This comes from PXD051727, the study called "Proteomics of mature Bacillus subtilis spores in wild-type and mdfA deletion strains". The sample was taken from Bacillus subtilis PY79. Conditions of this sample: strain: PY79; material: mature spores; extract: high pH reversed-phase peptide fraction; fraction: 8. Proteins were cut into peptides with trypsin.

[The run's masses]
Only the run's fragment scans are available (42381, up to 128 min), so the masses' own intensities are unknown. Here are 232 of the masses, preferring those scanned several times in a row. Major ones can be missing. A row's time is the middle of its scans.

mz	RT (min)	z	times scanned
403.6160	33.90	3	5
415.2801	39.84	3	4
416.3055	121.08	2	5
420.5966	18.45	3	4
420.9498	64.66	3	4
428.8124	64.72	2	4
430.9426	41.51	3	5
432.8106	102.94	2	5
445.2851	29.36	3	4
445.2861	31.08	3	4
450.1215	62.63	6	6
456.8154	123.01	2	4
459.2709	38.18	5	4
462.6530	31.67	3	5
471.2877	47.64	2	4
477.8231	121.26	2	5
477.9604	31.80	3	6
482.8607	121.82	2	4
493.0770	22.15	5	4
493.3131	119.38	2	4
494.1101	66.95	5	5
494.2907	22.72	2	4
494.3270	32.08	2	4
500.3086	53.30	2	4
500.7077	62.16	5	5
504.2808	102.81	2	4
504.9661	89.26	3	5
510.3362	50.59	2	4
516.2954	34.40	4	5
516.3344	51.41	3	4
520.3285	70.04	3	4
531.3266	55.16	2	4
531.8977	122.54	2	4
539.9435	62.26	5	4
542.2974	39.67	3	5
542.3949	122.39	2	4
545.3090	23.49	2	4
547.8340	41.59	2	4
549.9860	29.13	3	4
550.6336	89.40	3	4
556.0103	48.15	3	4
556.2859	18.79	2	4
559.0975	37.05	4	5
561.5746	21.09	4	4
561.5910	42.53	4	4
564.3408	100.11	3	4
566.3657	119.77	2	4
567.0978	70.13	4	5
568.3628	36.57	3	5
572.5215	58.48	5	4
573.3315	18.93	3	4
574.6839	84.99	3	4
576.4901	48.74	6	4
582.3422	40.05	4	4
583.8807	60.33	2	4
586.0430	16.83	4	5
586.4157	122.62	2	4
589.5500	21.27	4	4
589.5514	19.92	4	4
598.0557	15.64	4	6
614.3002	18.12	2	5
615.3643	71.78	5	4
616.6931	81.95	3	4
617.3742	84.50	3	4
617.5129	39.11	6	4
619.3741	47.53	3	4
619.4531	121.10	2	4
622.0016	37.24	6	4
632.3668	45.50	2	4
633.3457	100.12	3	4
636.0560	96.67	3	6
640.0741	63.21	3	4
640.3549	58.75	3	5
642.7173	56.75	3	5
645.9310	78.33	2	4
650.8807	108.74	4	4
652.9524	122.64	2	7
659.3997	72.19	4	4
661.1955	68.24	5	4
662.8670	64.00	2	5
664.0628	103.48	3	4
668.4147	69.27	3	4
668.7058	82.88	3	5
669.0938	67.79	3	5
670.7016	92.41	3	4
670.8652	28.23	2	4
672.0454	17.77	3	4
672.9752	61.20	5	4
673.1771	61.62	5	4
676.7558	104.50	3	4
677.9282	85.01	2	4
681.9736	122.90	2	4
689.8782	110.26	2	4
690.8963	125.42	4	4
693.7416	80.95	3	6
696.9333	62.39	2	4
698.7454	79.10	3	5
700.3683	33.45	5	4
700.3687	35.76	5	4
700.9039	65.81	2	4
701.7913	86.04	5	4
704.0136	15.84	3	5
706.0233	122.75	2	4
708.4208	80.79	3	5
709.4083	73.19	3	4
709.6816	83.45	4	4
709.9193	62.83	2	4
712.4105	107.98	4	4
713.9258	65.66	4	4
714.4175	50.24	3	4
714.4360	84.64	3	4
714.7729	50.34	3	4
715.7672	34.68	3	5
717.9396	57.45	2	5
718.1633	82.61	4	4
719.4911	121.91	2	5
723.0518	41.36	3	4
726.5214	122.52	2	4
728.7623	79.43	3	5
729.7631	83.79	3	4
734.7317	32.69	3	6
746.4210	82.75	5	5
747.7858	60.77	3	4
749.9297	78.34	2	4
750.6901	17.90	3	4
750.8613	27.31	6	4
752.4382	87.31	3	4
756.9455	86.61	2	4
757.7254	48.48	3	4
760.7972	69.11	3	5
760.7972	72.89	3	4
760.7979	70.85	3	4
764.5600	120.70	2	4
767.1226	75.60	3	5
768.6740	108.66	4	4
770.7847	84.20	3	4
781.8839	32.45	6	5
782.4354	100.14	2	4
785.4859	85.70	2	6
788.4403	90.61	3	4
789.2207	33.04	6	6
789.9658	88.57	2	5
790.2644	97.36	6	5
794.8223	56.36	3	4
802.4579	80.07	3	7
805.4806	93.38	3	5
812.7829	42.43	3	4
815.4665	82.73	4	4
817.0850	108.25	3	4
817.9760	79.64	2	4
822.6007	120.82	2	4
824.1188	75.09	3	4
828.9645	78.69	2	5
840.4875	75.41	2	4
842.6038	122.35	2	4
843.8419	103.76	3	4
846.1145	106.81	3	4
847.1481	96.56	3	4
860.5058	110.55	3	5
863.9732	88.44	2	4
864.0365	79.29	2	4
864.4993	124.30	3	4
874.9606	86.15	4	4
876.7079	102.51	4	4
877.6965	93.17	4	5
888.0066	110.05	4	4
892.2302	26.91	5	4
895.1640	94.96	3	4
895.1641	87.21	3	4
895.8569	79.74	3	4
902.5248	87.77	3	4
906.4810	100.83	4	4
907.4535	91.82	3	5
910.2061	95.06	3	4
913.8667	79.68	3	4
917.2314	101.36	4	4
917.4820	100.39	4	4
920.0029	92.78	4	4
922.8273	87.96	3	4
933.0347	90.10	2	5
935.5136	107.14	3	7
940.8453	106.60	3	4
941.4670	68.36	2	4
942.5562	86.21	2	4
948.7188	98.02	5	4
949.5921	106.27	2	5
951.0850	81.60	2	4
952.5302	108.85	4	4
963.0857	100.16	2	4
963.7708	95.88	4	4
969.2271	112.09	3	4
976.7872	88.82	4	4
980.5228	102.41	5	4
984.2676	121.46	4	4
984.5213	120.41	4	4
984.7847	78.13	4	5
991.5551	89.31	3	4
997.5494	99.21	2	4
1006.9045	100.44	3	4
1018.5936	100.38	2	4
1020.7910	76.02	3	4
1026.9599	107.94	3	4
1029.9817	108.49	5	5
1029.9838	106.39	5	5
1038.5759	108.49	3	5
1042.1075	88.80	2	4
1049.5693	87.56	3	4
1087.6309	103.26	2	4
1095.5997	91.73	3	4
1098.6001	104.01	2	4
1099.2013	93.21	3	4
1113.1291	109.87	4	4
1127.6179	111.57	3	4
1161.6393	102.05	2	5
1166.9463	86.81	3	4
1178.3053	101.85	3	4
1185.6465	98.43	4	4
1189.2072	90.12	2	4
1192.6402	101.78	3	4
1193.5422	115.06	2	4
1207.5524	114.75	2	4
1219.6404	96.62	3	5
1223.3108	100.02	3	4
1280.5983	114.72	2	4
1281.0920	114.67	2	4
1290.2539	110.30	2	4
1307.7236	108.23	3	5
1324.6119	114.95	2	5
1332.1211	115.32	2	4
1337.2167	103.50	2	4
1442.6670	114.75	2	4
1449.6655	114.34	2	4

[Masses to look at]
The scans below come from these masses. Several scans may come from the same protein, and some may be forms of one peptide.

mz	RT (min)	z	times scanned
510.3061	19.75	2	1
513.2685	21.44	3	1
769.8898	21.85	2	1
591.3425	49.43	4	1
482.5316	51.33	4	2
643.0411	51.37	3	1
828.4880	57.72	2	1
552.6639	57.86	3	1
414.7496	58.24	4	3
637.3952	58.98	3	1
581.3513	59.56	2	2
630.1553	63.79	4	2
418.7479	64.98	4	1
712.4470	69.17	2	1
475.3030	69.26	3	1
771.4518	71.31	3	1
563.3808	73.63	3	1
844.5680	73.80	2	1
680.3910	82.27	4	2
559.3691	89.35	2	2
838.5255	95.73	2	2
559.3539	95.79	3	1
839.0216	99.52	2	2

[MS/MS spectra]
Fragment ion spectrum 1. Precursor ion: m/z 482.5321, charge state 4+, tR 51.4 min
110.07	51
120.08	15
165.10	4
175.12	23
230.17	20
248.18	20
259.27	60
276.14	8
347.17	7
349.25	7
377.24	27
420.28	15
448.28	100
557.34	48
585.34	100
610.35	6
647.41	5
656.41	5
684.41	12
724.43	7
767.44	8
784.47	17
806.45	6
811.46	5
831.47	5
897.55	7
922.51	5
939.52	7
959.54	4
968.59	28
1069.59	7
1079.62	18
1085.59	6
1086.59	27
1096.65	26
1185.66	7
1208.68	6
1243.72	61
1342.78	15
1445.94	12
Identified fragments:
immonium H	110.07
immonium F	120.08
y1	175.12
tag ion	230.17
int(FQ)	276.14
int(FQA)	347.17
a1	349.25
b1	377.24
a2	420.28
b2	448.28
a3	557.34
b3	585.34
int(HK(tmt)D)	610.35
y3	647.41
a4	656.41
b4	684.41
y4-NH3	767.44
y4	784.47
b5	831.47
y5	897.55
b6	959.54
y6	968.59
y7-NH3	1079.62
y7	1096.65
y8	1243.72
y9	1342.78
Assignment: (tmt)-FAHVFQAIHK(tmt)DR
Estimated confidence: confident
Source protein: Probable cytosol aminopeptidase (pepA, O32106)

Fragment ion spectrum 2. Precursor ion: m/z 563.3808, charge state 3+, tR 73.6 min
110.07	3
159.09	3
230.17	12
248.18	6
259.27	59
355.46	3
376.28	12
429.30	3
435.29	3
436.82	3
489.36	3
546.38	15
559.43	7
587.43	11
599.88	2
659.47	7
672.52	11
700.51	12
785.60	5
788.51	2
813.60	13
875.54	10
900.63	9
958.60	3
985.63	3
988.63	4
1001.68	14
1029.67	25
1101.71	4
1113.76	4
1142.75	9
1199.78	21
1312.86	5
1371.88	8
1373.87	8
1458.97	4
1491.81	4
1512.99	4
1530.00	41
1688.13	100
Identified fragments:
tag ion	230.17
y1	376.28
y2	489.36
y3	546.38
a1	559.43
b1	587.43
y4	659.47
a2	672.52
b2	700.51
a3	785.60
y5	788.51
b3	813.60
y6	875.54
b4	900.63
y7	988.63
a5	1001.68
b5	1029.67
y8	1101.71
b6	1142.75
b7	1199.78
b8	1312.86
precursor	1688.13
Assignment: (tmt)-K(tmt)ILSELGIK(tmt)
Estimated confidence: confident
Source protein: Chorismate synthase (aroC, P31104)

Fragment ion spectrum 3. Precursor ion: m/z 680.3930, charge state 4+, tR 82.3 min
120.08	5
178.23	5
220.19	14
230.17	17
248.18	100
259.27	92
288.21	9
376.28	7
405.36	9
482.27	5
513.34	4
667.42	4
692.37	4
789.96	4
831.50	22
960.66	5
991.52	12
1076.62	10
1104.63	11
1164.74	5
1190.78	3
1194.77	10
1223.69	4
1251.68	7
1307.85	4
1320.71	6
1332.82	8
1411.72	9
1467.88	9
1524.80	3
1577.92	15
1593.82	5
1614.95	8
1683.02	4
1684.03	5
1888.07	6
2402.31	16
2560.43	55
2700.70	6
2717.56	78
Identified fragments:
immonium F	120.08
tag ion	230.17
y1	376.28
b3	831.50
y4	960.66
b4	991.52
a5	1076.62
b5	1104.63
y6	1194.77
a6	1223.69
b6	1251.68
y7	1307.85
b7	1411.72
y8	1467.88
b8	1524.80
b9-H2O	1593.82
y9	1614.95
y11	1888.07
Assignment: (tmt)-K(tmt)EDC(cam)LFC(cam)LSFLNK(tmt)K(tmt)
Estimated confidence: confident
Source protein: Replication initiation control protein YabA (yabA, P37542)

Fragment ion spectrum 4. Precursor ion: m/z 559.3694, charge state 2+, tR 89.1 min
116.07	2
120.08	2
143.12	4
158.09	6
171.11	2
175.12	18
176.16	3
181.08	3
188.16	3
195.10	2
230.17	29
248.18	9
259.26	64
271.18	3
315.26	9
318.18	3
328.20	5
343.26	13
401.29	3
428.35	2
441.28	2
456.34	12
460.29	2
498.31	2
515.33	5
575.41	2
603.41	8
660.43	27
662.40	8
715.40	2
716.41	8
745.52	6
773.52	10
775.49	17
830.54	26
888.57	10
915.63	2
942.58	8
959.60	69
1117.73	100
Identified fragments:
immonium F	120.08
y1-NH3	158.09
y1	175.12
tag ion	230.17
y2-NH3	271.18
a1	315.26
int(LFG)	318.18
y3-NH3	328.20
b1	343.26
a2	428.35
y4-NH3	441.28
b2	456.34
y5-NH3	498.31
y5	515.33
a3	575.41
b3	603.41
b4	660.43
y6	662.40
a5	745.52
b5	773.52
y7	775.49
b6	830.54
precursor	1117.73
Assignment: (tmt)-LLFGLGIR
Estimated confidence: confident
Source protein: DNA ligase (ligA, O31498)

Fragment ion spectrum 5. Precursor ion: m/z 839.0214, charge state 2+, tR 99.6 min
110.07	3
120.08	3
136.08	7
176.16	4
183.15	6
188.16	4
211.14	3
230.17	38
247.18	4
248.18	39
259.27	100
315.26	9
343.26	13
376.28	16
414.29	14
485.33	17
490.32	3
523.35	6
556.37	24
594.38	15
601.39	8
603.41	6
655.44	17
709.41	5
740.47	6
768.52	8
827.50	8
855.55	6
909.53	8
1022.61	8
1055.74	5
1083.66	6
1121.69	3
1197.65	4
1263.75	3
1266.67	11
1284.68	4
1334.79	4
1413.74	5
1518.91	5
Identified fragments:
immonium F	120.08
tag ion	230.17
a1	315.26
b1	343.26
y1	376.28
b2	414.29
b3	485.33
y2	523.35
b4	556.37
y3	594.38
b5	655.44
y4	709.41
b6	768.52
b7	855.55
y6	909.53
y7	1022.61
b9	1083.66
y8	1121.69
y10	1263.75
y11	1334.79
Assignment: (tmt)-LAAAVLSIN(deam)AFK(tmt)
Estimated confidence: confident
Source protein: Chorismate synthase (aroC, P31104)

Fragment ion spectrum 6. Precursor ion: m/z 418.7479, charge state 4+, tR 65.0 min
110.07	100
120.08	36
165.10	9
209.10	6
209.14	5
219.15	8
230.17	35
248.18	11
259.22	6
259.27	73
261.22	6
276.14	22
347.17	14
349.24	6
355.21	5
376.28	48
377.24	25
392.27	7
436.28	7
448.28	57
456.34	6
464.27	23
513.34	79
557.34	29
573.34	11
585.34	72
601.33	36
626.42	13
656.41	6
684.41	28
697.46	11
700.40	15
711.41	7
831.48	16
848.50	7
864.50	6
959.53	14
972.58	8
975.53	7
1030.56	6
Identified fragments:
immonium H	110.07
immonium F	120.08
tag ion	230.17
int(FQ)	276.14
int(FQA)	347.17
a1	349.24
y1	376.28
b1	377.24
b2	448.28
y2	513.34
a3	573.34
b3	601.33
y3	626.42
y4	697.46
b4	700.40
y6	972.58
b6	975.53
Assignment: (tmt)-FAH(ox)VFQAIHK(tmt)
Estimated confidence: likely
Source protein: Probable cytosol aminopeptidase (pepA, O32106), if the peptide is right

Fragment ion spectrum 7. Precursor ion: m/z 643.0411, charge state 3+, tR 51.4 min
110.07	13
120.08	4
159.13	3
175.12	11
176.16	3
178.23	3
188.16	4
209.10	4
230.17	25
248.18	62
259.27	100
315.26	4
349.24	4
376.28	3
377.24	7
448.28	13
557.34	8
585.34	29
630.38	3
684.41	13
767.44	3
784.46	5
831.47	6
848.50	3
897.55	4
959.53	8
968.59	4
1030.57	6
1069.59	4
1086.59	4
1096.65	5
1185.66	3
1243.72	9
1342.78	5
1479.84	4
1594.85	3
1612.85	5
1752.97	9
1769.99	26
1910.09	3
Same neutral mass as scan 1, at another charge and at about the same time. Shared peaks include scan 1's b6, y1, y4, y5, y6, y7, y8 and y9.
Identified fragments:
immonium H	110.07
immonium F	120.08
y1	175.12
tag ion	230.17
a1	349.24
b1	377.24
b2	448.28
a3	557.34
b3	585.34
y3-NH3	630.38
b4	684.41
y4-NH3	767.44
y4	784.46
b5	831.47
y5	897.55
b6	959.53
y6	968.59
b7	1030.57
y7	1096.65
y8	1243.72
y9	1342.78
y10	1479.84
Assignment: (tmt)-FAHVFQAIHK(tmt)DR
Estimated confidence: confident
Source protein: Probable cytosol aminopeptidase (pepA, O32106)

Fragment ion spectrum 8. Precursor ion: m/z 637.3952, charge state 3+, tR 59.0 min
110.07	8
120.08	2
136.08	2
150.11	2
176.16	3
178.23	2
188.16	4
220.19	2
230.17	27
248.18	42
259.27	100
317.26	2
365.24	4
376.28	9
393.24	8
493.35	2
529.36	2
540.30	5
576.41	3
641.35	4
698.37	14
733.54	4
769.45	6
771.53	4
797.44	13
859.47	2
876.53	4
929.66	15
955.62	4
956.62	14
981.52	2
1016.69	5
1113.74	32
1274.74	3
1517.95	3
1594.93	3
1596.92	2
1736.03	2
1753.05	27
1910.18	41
Identified fragments:
immonium F	120.08
immonium Y	136.08
tag ion	230.17
a1	365.24
y1	376.28
b1	393.24
b2	540.30
b3	641.35
y9	1517.95
precursor	1910.18
Assignment: (tmt)-YFTTK(tmt)PLQPK(tmt)
Estimated confidence: possible
Source protein: Methyltransferase (SC09_Contig28orf00230, A0A0D1JCH8), if the peptide is right

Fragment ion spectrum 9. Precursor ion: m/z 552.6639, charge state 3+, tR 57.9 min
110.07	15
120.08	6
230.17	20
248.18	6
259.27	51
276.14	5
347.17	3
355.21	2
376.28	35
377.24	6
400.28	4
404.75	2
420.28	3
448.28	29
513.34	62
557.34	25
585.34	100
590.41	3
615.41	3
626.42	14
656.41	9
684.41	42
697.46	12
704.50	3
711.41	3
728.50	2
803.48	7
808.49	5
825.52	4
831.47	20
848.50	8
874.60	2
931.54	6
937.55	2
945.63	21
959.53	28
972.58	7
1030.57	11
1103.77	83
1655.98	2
Against scan 1, the neutral mass is about 271.13 Da lighter. Shared peaks include that scan's b1, b2, b3, b4, b5 and b6. Moved by the same mass: that scan's y3 to 376.28 (y1 here), y4 to 513.34 (y2 here), y5 to 626.42 (y3 here), y6 to 697.46 (y4 here), y7 to 825.52 (y5 here).
Identified fragments:
immonium H	110.07
immonium F	120.08
tag ion	230.17
int(FQ)	276.14
int(FQA)	347.17
y1	376.28
b1	377.24
y5-NH3²⁺	404.75
a2	420.28
b2	448.28
y2	513.34
a3	557.34
b3	585.34
y3	626.42
a4	656.41
b4	684.41
y4	697.46
a5	803.48
y5-NH3	808.49
y5	825.52
b5	831.47
a6	931.54
b6	959.53
y6	972.58
b7	1030.57
precursor	1655.98
Assignment: (tmt)-FAHVFQAIHK(tmt)
Estimated confidence: confident
Source protein: Probable cytosol aminopeptidase (pepA, O32106)

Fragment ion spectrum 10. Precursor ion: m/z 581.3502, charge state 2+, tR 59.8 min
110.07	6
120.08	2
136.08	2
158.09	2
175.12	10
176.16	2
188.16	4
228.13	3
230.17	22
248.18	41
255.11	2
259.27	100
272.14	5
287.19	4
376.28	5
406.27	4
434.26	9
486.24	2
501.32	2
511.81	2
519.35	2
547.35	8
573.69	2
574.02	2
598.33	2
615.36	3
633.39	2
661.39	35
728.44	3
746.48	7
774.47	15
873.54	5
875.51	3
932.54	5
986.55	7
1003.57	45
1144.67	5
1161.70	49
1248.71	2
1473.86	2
Identified fragments:
immonium F	120.08
y1-NH3	158.09
y1	175.12
tag ion	230.17
y2-NH3	272.14
b1	287.19
a2	406.27
b2	434.26
y4	501.32
a3	519.35
b3	547.35
y5-NH3	598.33
y5	615.36
a4	633.39
b4	661.39
y6	728.44
a5	746.48
b5	774.47
b6	873.54
y7	875.51
precursor	1161.70
Assignment: (tmt)-GFINLVNR
Estimated confidence: confident
Source protein: Alkaline phosphatase synthesis sensor protein PhoR (phoR, P23545)

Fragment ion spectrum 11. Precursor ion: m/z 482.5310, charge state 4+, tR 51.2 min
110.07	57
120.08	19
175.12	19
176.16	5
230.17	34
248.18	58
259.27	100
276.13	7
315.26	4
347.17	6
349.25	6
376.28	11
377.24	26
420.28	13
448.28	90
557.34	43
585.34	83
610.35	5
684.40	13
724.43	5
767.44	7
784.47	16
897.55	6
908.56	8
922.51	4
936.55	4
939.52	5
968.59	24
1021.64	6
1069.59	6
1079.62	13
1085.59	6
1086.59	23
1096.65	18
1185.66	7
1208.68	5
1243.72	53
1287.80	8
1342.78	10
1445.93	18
The same precursor as scan 1 and at about the same time. The peaks in common include that scan's b4, y1, y4, y5, y6, y7, y8 and y9.
Identified fragments:
immonium H	110.07
immonium F	120.08
y1	175.12
tag ion	230.17
int(FQ)	276.13
int(FQA)	347.17
a1	349.25
b1	377.24
a2	420.28
b2	448.28
a3	557.34
b3	585.34
int(HK(tmt)D)	610.35
b4	684.40
y4-NH3	767.44
y4	784.47
y5	897.55
y6	968.59
y7-NH3	1079.62
y7	1096.65
y8	1243.72
y9	1342.78
Assignment: (tmt)-FAHVFQAIHK(tmt)DR
Estimated confidence: confident
Source protein: Probable cytosol aminopeptidase (pepA, O32106)

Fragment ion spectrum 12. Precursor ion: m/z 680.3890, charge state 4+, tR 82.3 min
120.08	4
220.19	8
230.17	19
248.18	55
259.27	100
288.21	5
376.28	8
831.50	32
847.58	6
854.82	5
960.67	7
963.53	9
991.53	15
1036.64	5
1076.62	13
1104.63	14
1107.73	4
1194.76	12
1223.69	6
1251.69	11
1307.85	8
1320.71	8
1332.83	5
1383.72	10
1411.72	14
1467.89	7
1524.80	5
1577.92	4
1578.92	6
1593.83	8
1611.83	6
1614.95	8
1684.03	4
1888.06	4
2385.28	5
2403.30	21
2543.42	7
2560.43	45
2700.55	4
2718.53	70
Same precursor as scan 3 and at about the same time. The peaks in common include that scan's b8, y1, y4, y6, y7, y8, y9 and y11.
Identified fragments:
immonium F	120.08
tag ion	230.17
y1	376.28
b3	831.50
y3	847.58
y4	960.67
a4	963.53
b4	991.53
y5	1107.73
y6	1194.76
a6	1223.69
b6	1251.69
y7	1307.85
a7	1383.72
b7	1411.72
y8	1467.89
b8	1524.80
b9-H2O	1593.83
b9	1611.83
y9	1614.95
y11	1888.06
Assignment: (tmt)-K(tmt)EDC(cam)LFC(cam)LSFLNK(tmt)K(tmt)
Estimated confidence: probable
Source protein: Replication initiation control protein YabA (yabA, P37542)

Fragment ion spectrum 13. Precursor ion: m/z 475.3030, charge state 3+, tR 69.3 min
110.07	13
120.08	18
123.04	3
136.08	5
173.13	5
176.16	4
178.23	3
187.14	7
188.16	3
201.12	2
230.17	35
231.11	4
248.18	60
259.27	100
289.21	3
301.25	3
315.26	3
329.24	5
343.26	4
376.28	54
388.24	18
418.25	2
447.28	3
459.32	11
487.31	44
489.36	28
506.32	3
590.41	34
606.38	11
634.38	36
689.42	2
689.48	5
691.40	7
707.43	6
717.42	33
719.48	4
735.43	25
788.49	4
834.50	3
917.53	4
Identified fragments:
immonium F	120.08
int(TV-CO)	173.13
int(TV)	201.12
tag ion	230.17
y1	376.28
b2	388.24
a3	459.32
b3	487.31
y2	489.36
y3	590.41
a4	606.38
b4	634.38
y4	689.48
a5	707.43
b5-H2O	717.42
b5	735.43
b6	834.50
b7-H2O	917.53
Assignment: (tmt)-GTVFTVTLK(tmt)
Estimated confidence: confident
Source protein: Alkaline phosphatase synthesis sensor protein PhoR (phoR, P23545)

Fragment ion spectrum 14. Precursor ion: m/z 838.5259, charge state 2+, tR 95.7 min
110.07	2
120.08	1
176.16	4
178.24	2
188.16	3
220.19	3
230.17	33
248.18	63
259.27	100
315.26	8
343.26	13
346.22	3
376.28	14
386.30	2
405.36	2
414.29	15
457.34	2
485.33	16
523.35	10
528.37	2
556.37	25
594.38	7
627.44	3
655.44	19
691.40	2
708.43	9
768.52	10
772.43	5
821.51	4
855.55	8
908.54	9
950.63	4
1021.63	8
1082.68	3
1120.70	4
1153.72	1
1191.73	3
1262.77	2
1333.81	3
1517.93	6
Relative to scan 5, this peptide measures about 0.99 Da lighter. Shared peaks include scan 5's b3, b4, b5, b6, b7, y1, y2 and y3. Moved by the same mass: scan 5's b9 to 1082.68, y4 to 708.43, y6 to 908.54, y7 to 1021.63, y8 to 1120.70.
Identified fragments:
immonium F	120.08
tag ion	230.17
a1	315.26
b1	343.26
y1	376.28
a2	386.30
b2	414.29
a3	457.34
b3	485.33
y2	523.35
a4	528.37
b4	556.37
y3	594.38
a5	627.44
b5	655.44
y4-NH3	691.40
y4	708.43
b6	768.52
y5	821.51
b7	855.55
y6	908.54
b8-H2O	950.63
y7	1021.63
b9	1082.68
y8	1120.70
b10	1153.72
y9	1191.73
y10	1262.77
y11	1333.81
Assignment: (tmt)-LAAAVLSINAFK(tmt)
Estimated confidence: confident
Source protein: Chorismate synthase (aroC, P31104)

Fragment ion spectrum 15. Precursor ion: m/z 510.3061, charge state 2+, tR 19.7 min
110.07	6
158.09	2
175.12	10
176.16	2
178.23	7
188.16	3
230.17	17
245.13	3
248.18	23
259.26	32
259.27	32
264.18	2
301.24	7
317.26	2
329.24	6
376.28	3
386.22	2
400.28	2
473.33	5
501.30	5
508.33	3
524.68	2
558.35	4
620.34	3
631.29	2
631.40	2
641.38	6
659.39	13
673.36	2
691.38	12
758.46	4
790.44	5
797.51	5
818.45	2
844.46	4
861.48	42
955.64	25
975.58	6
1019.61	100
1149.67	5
Identified fragments:
y1-NH3	158.09
y1	175.12
tag ion	230.17
y2-NH3	245.13
a1	301.24
b1	329.24
b2	400.28
precursor-H2O²⁺	501.30
b4	558.35
y6	620.34
a5	631.40
b5-H2O	641.38
b5	659.39
y7-H2O	673.36
y7	691.38
b6	758.46
precursor	1019.61
Assignment: (tmt)-VAGTTVSR
Estimated confidence: confident
Source protein: DNA ligase (ligA, O31498)

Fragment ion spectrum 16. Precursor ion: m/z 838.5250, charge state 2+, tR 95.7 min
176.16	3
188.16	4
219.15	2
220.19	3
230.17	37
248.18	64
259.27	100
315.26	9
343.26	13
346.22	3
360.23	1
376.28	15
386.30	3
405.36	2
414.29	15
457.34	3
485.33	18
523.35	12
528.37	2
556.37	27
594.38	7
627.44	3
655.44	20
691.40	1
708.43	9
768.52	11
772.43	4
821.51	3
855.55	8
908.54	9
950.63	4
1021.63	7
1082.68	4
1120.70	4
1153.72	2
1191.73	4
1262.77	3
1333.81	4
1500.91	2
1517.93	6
The same precursor as scan 14 and at about the same time. Recurring here: scan 14's y4, y5, y6, y7, y8, y9, y10 and y11.
Identified fragments:
tag ion	230.17
a1	315.26
b1	343.26
y1	376.28
a2	386.30
b2	414.29
a3	457.34
b3	485.33
y2	523.35
a4	528.37
b4	556.37
y3	594.38
a5	627.44
b5	655.44
y4-NH3	691.40
y4	708.43
b6	768.52
y5	821.51
b7	855.55
y6	908.54
b8-H2O	950.63
y7	1021.63
b9	1082.68
y8	1120.70
b10	1153.72
y9	1191.73
y10	1262.77
y11	1333.81
Assignment: (tmt)-LAAAVLSINAFK(tmt)
Estimated confidence: confident
Source protein: Chorismate synthase (aroC, P31104)

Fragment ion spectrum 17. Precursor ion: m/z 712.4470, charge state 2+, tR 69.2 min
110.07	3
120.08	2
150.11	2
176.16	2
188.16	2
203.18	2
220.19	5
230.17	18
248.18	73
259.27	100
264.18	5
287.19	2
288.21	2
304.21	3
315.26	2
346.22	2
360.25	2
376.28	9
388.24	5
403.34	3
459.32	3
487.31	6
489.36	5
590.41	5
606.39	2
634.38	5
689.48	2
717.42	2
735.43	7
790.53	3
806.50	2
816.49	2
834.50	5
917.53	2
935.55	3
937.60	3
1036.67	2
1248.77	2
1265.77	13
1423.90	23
The same neutral mass as scan 13, at another charge and at about the same time. Recurring here: that scan's b3, b4, b5, b6, y1, y2, y3 and y4.
Identified fragments:
immonium F	120.08
tag ion	230.17
b1	287.19
a2	360.25
y1	376.28
b2	388.24
a3	459.32
b3	487.31
y2	489.36
y3	590.41
a4	606.39
b4	634.38
y4	689.48
b5-H2O	717.42
b5	735.43
y5	790.53
a6	806.50
b6-H2O	816.49
b6	834.50
b7-H2O	917.53
b7	935.55
y6	937.60
y7	1036.67
precursor	1423.90
Assignment: (tmt)-GTVFTVTLK(tmt)
Estimated confidence: confident
Source protein: Alkaline phosphatase synthesis sensor protein PhoR (phoR, P23545)

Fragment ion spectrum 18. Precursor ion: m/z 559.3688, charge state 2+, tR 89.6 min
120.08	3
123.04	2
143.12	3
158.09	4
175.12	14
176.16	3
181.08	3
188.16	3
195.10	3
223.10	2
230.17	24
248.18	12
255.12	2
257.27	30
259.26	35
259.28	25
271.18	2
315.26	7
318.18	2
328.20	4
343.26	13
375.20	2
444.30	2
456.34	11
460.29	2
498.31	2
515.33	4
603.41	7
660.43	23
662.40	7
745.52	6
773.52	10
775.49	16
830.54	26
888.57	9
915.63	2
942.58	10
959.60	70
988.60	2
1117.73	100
Same precursor as scan 4. Recurring here: scan 4's b3, b4, b5, b6, y1, y5, y6 and y7.
Identified fragments:
immonium F	120.08
y1-NH3	158.09
y1	175.12
tag ion	230.17
y2-NH3	271.18
a1	315.26
int(LFG)	318.18
y3-NH3	328.20
b1	343.26
int(FGLG)	375.20
b2	456.34
y5-NH3	498.31
y5	515.33
b3	603.41
b4	660.43
y6	662.40
a5	745.52
b5	773.52
y7	775.49
b6	830.54
precursor	1117.73
Assignment: (tmt)-LLFGLGIR
Estimated confidence: confident
Source protein: DNA ligase (ligA, O31498)

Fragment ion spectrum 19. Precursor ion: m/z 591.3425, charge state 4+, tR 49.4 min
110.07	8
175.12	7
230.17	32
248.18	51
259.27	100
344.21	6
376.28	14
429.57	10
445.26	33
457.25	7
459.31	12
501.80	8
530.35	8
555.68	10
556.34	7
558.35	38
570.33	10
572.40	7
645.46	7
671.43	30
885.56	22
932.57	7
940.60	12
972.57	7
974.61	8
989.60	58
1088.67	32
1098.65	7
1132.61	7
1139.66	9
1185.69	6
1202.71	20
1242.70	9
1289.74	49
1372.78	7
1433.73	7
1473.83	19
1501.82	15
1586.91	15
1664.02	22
Identified fragments: nothing assigned
Assignment: none found

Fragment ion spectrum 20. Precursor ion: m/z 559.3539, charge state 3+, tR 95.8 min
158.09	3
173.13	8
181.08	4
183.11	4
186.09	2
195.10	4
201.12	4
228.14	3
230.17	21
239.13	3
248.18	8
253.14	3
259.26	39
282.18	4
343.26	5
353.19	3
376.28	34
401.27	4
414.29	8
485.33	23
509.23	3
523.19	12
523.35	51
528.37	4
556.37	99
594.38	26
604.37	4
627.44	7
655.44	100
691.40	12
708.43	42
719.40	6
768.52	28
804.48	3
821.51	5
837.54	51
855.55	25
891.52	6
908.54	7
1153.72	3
The same neutral mass as scan 14, at another charge and at about the same time. The peaks in common include that scan's b7, b10, y1, y2, y3, y4, y5 and y6.
Identified fragments:
int(NA-CO)	158.09
int(LS-CO)	173.13
int(LS-H2O)	183.11
int(NA)	186.09
int(LS)	201.12
int(IN)	228.14
tag ion	230.17
b1	343.26
y1	376.28
b2	414.29
b3	485.33
y2	523.35
a4	528.37
b4	556.37
y3	594.38
a5	627.44
b5	655.44
y4-NH3	691.40
y4	708.43
b6	768.52
y5-NH3	804.48
y5	821.51
b7-H2O	837.54
b7	855.55
y6-NH3	891.52
y6	908.54
b10	1153.72
Assignment: (tmt)-LAAAVLSINAFK(tmt)
Estimated confidence: confident
Source protein: Chorismate synthase (aroC, P31104)

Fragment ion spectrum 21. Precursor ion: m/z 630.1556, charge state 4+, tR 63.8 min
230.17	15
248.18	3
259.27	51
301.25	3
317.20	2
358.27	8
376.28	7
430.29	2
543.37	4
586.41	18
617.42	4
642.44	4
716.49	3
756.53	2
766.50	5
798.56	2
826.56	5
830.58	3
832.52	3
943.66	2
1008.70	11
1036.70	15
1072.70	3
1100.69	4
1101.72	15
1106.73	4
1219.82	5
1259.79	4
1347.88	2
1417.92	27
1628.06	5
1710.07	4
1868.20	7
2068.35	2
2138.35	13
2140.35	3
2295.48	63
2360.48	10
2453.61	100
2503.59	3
Identified fragments:
tag ion	230.17
a2	358.27
y1	376.28
y3	586.41
b4-CH4SO	826.56
y4	943.66
b6-CH4SO	1036.70
a6	1072.70
b6	1100.69
y5	1106.73
y6	1219.82
b9-CH4SO	1347.88
y8	1417.92
y10	1628.06
b11-CH4SO	1868.20
y12-CH4SO	2068.35
Assignment: (tmt)-GVM(ox)K(tmt)PIPTLYK(tmt)PLK(tmt)
Estimated confidence: confident
Source protein: Chorismate synthase (aroC, P31104)

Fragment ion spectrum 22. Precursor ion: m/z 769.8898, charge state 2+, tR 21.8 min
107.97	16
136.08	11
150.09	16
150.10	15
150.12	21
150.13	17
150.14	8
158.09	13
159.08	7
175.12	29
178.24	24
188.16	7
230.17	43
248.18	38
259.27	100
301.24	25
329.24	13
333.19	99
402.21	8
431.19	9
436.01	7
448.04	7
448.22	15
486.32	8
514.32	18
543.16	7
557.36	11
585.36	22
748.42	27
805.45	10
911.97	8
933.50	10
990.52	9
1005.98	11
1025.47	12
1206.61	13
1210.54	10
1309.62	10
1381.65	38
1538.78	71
Identified fragments:
immonium Y	136.08
y1-NH3	158.09
int(GT)	159.08
y1	175.12
tag ion	230.17
a1	301.24
b1	329.24
y3	333.19
y4-NH3	431.19
y4	448.22
a3	486.32
b3	514.32
a4	557.36
b4	585.36
b5	748.42
b6	805.45
b7	933.50
b8	990.52
y10	1025.47
b10	1206.61
y12	1210.54
precursor	1538.78
Assignment: (tmt)-VGQAYGQGTN(deam)SAR
Estimated confidence: confident
Source protein: Probable cytosol aminopeptidase (pepA, O32106)

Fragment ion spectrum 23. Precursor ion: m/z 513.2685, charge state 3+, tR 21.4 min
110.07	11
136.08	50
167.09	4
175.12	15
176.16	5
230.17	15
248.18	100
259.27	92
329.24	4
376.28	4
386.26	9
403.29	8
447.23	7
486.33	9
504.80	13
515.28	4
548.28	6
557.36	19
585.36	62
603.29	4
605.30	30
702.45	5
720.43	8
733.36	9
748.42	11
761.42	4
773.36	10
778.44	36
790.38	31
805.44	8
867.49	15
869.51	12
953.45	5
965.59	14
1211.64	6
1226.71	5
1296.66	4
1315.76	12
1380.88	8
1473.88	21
Against scan 22, the neutral mass is about 0.98 Da lighter. The peaks in common include that scan's b1, b4, b5, b6 and y1. Moved by the same mass: scan 22's y4 to 447.23.
Identified fragments:
immonium Y	136.08
y1	175.12
tag ion	230.17
b1	329.24
b2	386.26
y4	447.23
a3	486.33
y5	548.28
a4	557.36
b4	585.36
y6	605.30
a5	720.43
y7	733.36
b5	748.42
y8-NH3	773.36
y8	790.38
b6	805.44
y9	953.45
Assignment: (tmt)-VGQAYGQGTNSAR
Estimated confidence: confident
Source protein: Probable cytosol aminopeptidase (pepA, O32106)

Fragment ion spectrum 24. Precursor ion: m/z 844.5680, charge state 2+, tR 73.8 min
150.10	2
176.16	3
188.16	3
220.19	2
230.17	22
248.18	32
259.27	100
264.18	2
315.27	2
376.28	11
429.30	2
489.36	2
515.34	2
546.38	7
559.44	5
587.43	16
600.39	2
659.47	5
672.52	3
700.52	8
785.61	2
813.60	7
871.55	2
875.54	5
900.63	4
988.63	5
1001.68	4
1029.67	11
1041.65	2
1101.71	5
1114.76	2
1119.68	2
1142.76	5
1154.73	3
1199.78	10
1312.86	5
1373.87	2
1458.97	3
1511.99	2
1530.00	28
The same neutral mass as scan 2, in a different charge state and at about the same time. Recurring here: that scan's b8, y1, y2, y3, y4, y6, y7 and y8.
Identified fragments:
tag ion	230.17
y1	376.28
y2	489.36
b5²⁺	515.34
y3	546.38
a1	559.44
b1	587.43
b7²⁺	600.39
y4	659.47
a2	672.52
b2	700.52
a3	785.61
b3	813.60
y6	875.54
b4	900.63
y7	988.63
a5	1001.68
b5	1029.67
y8	1101.71
a6	1114.76
b6	1142.76
b7	1199.78
b8	1312.86
Assignment: (tmt)-K(tmt)ILSELGIK(tmt)
Estimated confidence: confident
Source protein: Chorismate synthase (aroC, P31104)

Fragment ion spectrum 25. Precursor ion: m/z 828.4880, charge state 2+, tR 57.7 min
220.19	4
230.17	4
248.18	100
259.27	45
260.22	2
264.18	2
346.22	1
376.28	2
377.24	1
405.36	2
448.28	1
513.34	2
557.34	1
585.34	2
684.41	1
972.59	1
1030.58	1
The same neutral mass as scan 9, in a different charge state and at about the same time. Shared peaks include that scan's b1, b2, b3, b4, b7, y1, y2 and y6.
Identified fragments:
tag ion	230.17
y1	376.28
b1	377.24
b2	448.28
y2	513.34
a3	557.34
b3	585.34
b4	684.41
y6	972.59
b7	1030.58
Assignment: (tmt)-FAHVFQAIHK(tmt)
Estimated confidence: probable
Source protein: Probable cytosol aminopeptidase (pepA, O32106)

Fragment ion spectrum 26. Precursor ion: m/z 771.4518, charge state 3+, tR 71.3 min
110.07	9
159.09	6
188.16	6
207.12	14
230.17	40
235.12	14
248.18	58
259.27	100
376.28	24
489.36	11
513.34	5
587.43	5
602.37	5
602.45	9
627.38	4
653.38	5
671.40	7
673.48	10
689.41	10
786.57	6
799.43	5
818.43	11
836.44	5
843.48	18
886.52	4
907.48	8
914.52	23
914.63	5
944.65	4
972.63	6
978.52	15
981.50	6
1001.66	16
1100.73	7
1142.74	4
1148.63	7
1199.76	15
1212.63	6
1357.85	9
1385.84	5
Identified fragments:
immonium H	110.07
tag ion	230.17
y1	376.28
y2	489.36
b4	602.37
y3	602.45
b5-H2O	671.40
y4	673.48
b5	689.41
y5	786.57
b6-H2O	818.43
b6	836.44
b7-CH4SO	843.48
b7	907.48
b8-CH4SO	914.52
y7	914.63
b8	978.52
y8	1001.66
y9	1100.73
b10-CH4SO	1148.63
b10	1212.63
Assignment: (tmt)-LTGTSM(ox)AAPHVSGALALIK(tmt)
Estimated confidence: confident
Source protein: Major intracellular serine protease (isp, P11018)

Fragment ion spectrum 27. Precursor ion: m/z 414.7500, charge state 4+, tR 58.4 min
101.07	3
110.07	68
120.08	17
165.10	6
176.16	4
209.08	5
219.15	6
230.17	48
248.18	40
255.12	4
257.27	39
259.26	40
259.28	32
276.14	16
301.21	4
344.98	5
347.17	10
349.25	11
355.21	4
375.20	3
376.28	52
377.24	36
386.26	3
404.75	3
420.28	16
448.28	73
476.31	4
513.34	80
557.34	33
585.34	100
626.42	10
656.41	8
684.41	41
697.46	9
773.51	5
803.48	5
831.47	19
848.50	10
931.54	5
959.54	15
Same neutral mass as scan 9, at another charge and at about the same time. Recurring here: that scan's b3, b4, b5, b6, y1, y2, y3 and y4.
Identified fragments:
immonium Q	101.07
immonium H	110.07
immonium F	120.08
tag ion	230.17
int(FQ)	276.14
int(FQA)	347.17
a1	349.25
int(VFQ)	375.20
y1	376.28
b1	377.24
y5-NH3²⁺	404.75
a2	420.28
b2	448.28
y2	513.34
a3	557.34
b3	585.34
y3	626.42
a4	656.41
b4	684.41
y4	697.46
a5	803.48
b5	831.47
a6	931.54
b6	959.54
Assignment: (tmt)-FAHVFQAIHK(tmt)
Estimated confidence: confident
Source protein: Probable cytosol aminopeptidase (pepA, O32106)

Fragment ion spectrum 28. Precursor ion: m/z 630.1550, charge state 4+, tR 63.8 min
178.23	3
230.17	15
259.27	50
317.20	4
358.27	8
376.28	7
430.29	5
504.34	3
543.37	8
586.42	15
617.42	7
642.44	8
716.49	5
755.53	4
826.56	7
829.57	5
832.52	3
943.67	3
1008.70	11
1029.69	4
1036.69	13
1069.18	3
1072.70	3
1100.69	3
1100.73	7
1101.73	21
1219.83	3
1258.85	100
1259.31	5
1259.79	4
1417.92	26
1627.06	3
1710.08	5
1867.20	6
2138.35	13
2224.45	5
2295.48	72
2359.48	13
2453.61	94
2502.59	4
The same precursor as scan 21 and at about the same time. Recurring here: that scan's b6, y1, y3, y4, y6 and y8.
Identified fragments:
tag ion	230.17
a2	358.27
y1	376.28
y3	586.42
b4-CH4SO	826.56
y4	943.67
b6-CH4SO	1036.69
a6	1072.70
b6	1100.69
y6	1219.83
precursor²⁺	1259.31
y8	1417.92
Assignment: (tmt)-GVM(ox)K(tmt)PIPTLYK(tmt)PLK(tmt)
Estimated confidence: probable
Source protein: Chorismate synthase (aroC, P31104)

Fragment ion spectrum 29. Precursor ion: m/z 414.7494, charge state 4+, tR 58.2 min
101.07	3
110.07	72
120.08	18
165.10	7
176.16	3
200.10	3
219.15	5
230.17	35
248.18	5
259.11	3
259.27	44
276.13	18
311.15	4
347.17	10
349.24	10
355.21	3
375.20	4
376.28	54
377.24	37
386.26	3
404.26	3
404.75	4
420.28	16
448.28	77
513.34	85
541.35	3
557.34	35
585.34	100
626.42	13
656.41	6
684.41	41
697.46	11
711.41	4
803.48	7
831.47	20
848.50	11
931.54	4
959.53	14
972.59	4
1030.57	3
Same neutral mass as scan 9, at another charge and at about the same time. Shared peaks include that scan's b5, b6, b7, y1, y2, y3, y4 and y6.
Identified fragments:
immonium Q	101.07
immonium H	110.07
immonium F	120.08
int(QA)	200.10
tag ion	230.17
int(FQ)	276.13
int(FQA)	347.17
a1	349.24
int(VFQ)	375.20
y1	376.28
b1	377.24
y5-NH3²⁺	404.75
a2	420.28
b2	448.28
y2	513.34
a3	557.34
b3	585.34
y3	626.42
a4	656.41
b4	684.41
y4	697.46
a5	803.48
b5	831.47
a6	931.54
b6	959.53
y6	972.59
b7	1030.57
Assignment: (tmt)-FAHVFQAIHK(tmt)
Estimated confidence: confident
Source protein: Probable cytosol aminopeptidase (pepA, O32106)

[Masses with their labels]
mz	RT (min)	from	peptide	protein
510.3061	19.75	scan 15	(tmt)-VAGTTVSR	ligA
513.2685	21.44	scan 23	(tmt)-VGQAYGQGTNSAR	pepA
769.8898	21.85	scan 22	(tmt)-VGQAYGQGTN(deam)SAR	pepA
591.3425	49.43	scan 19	no label	-
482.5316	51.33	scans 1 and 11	(tmt)-FAHVFQAIHK(tmt)DR	pepA
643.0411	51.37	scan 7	(tmt)-FAHVFQAIHK(tmt)DR	pepA
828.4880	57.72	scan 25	(tmt)-FAHVFQAIHK(tmt)	pepA
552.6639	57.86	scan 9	(tmt)-FAHVFQAIHK(tmt)	pepA
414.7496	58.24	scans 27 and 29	(tmt)-FAHVFQAIHK(tmt)	pepA
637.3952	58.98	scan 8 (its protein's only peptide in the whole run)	(tmt)-YFTTK(tmt)PLQPK(tmt) (only a guess)	Methyltransferase (A0A0D1JCH8), if the peptide is right (rests on one peptide)
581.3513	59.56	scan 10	(tmt)-GFINLVNR	phoR
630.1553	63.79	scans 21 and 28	(tmt)-GVM(ox)K(tmt)PIPTLYK(tmt)PLK(tmt)	aroC
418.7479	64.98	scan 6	(tmt)-FAH(ox)VFQAIHK(tmt) (uncertain)	pepA, if the peptide is right
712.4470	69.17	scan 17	(tmt)-GTVFTVTLK(tmt)	phoR
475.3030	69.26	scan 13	(tmt)-GTVFTVTLK(tmt)	phoR
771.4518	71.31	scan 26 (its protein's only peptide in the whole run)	(tmt)-LTGTSM(ox)AAPHVSGALALIK(tmt)	isp (rests on one peptide)
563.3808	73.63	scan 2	(tmt)-K(tmt)ILSELGIK(tmt)	aroC
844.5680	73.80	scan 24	(tmt)-K(tmt)ILSELGIK(tmt)	aroC
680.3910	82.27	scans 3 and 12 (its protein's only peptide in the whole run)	(tmt)-K(tmt)EDC(cam)LFC(cam)LSFLNK(tmt)K(tmt)	yabA (rests on one peptide)
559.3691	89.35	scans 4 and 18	(tmt)-LLFGLGIR	ligA
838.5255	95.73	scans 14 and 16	(tmt)-LAAAVLSINAFK(tmt)	aroC
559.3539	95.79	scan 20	(tmt)-LAAAVLSINAFK(tmt)	aroC
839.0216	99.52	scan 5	(tmt)-LAAAVLSIN(deam)AFK(tmt)	aroC

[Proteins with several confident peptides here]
- Scans 1, 7, 9, 11, 22, 23, 25, 27 and 29: 3 peptides of Probable cytosol aminopeptidase (pepA, O32106). These scans cover residues 89-100 and 170-182 of its 500 residues. Scan 6 may belong here too.
- Scans 2, 5, 14, 16, 20, 21, 24 and 28: 3 peptides of Chorismate synthase (aroC, P31104). These scans cover residues 150-158, 245-256 and 310-323 of its 390 residues.
- Scans 4, 15 and 18: 2 peptides of DNA ligase (ligA, O31498). These scans cover residues 344-351 and 506-513 of its 668 residues.
- Scans 10, 13 and 17: 2 peptides of Alkaline phosphatase synthesis sensor protein PhoR (phoR, P23545). These scans cover residues 254-261 and 564-572 of its 579 residues.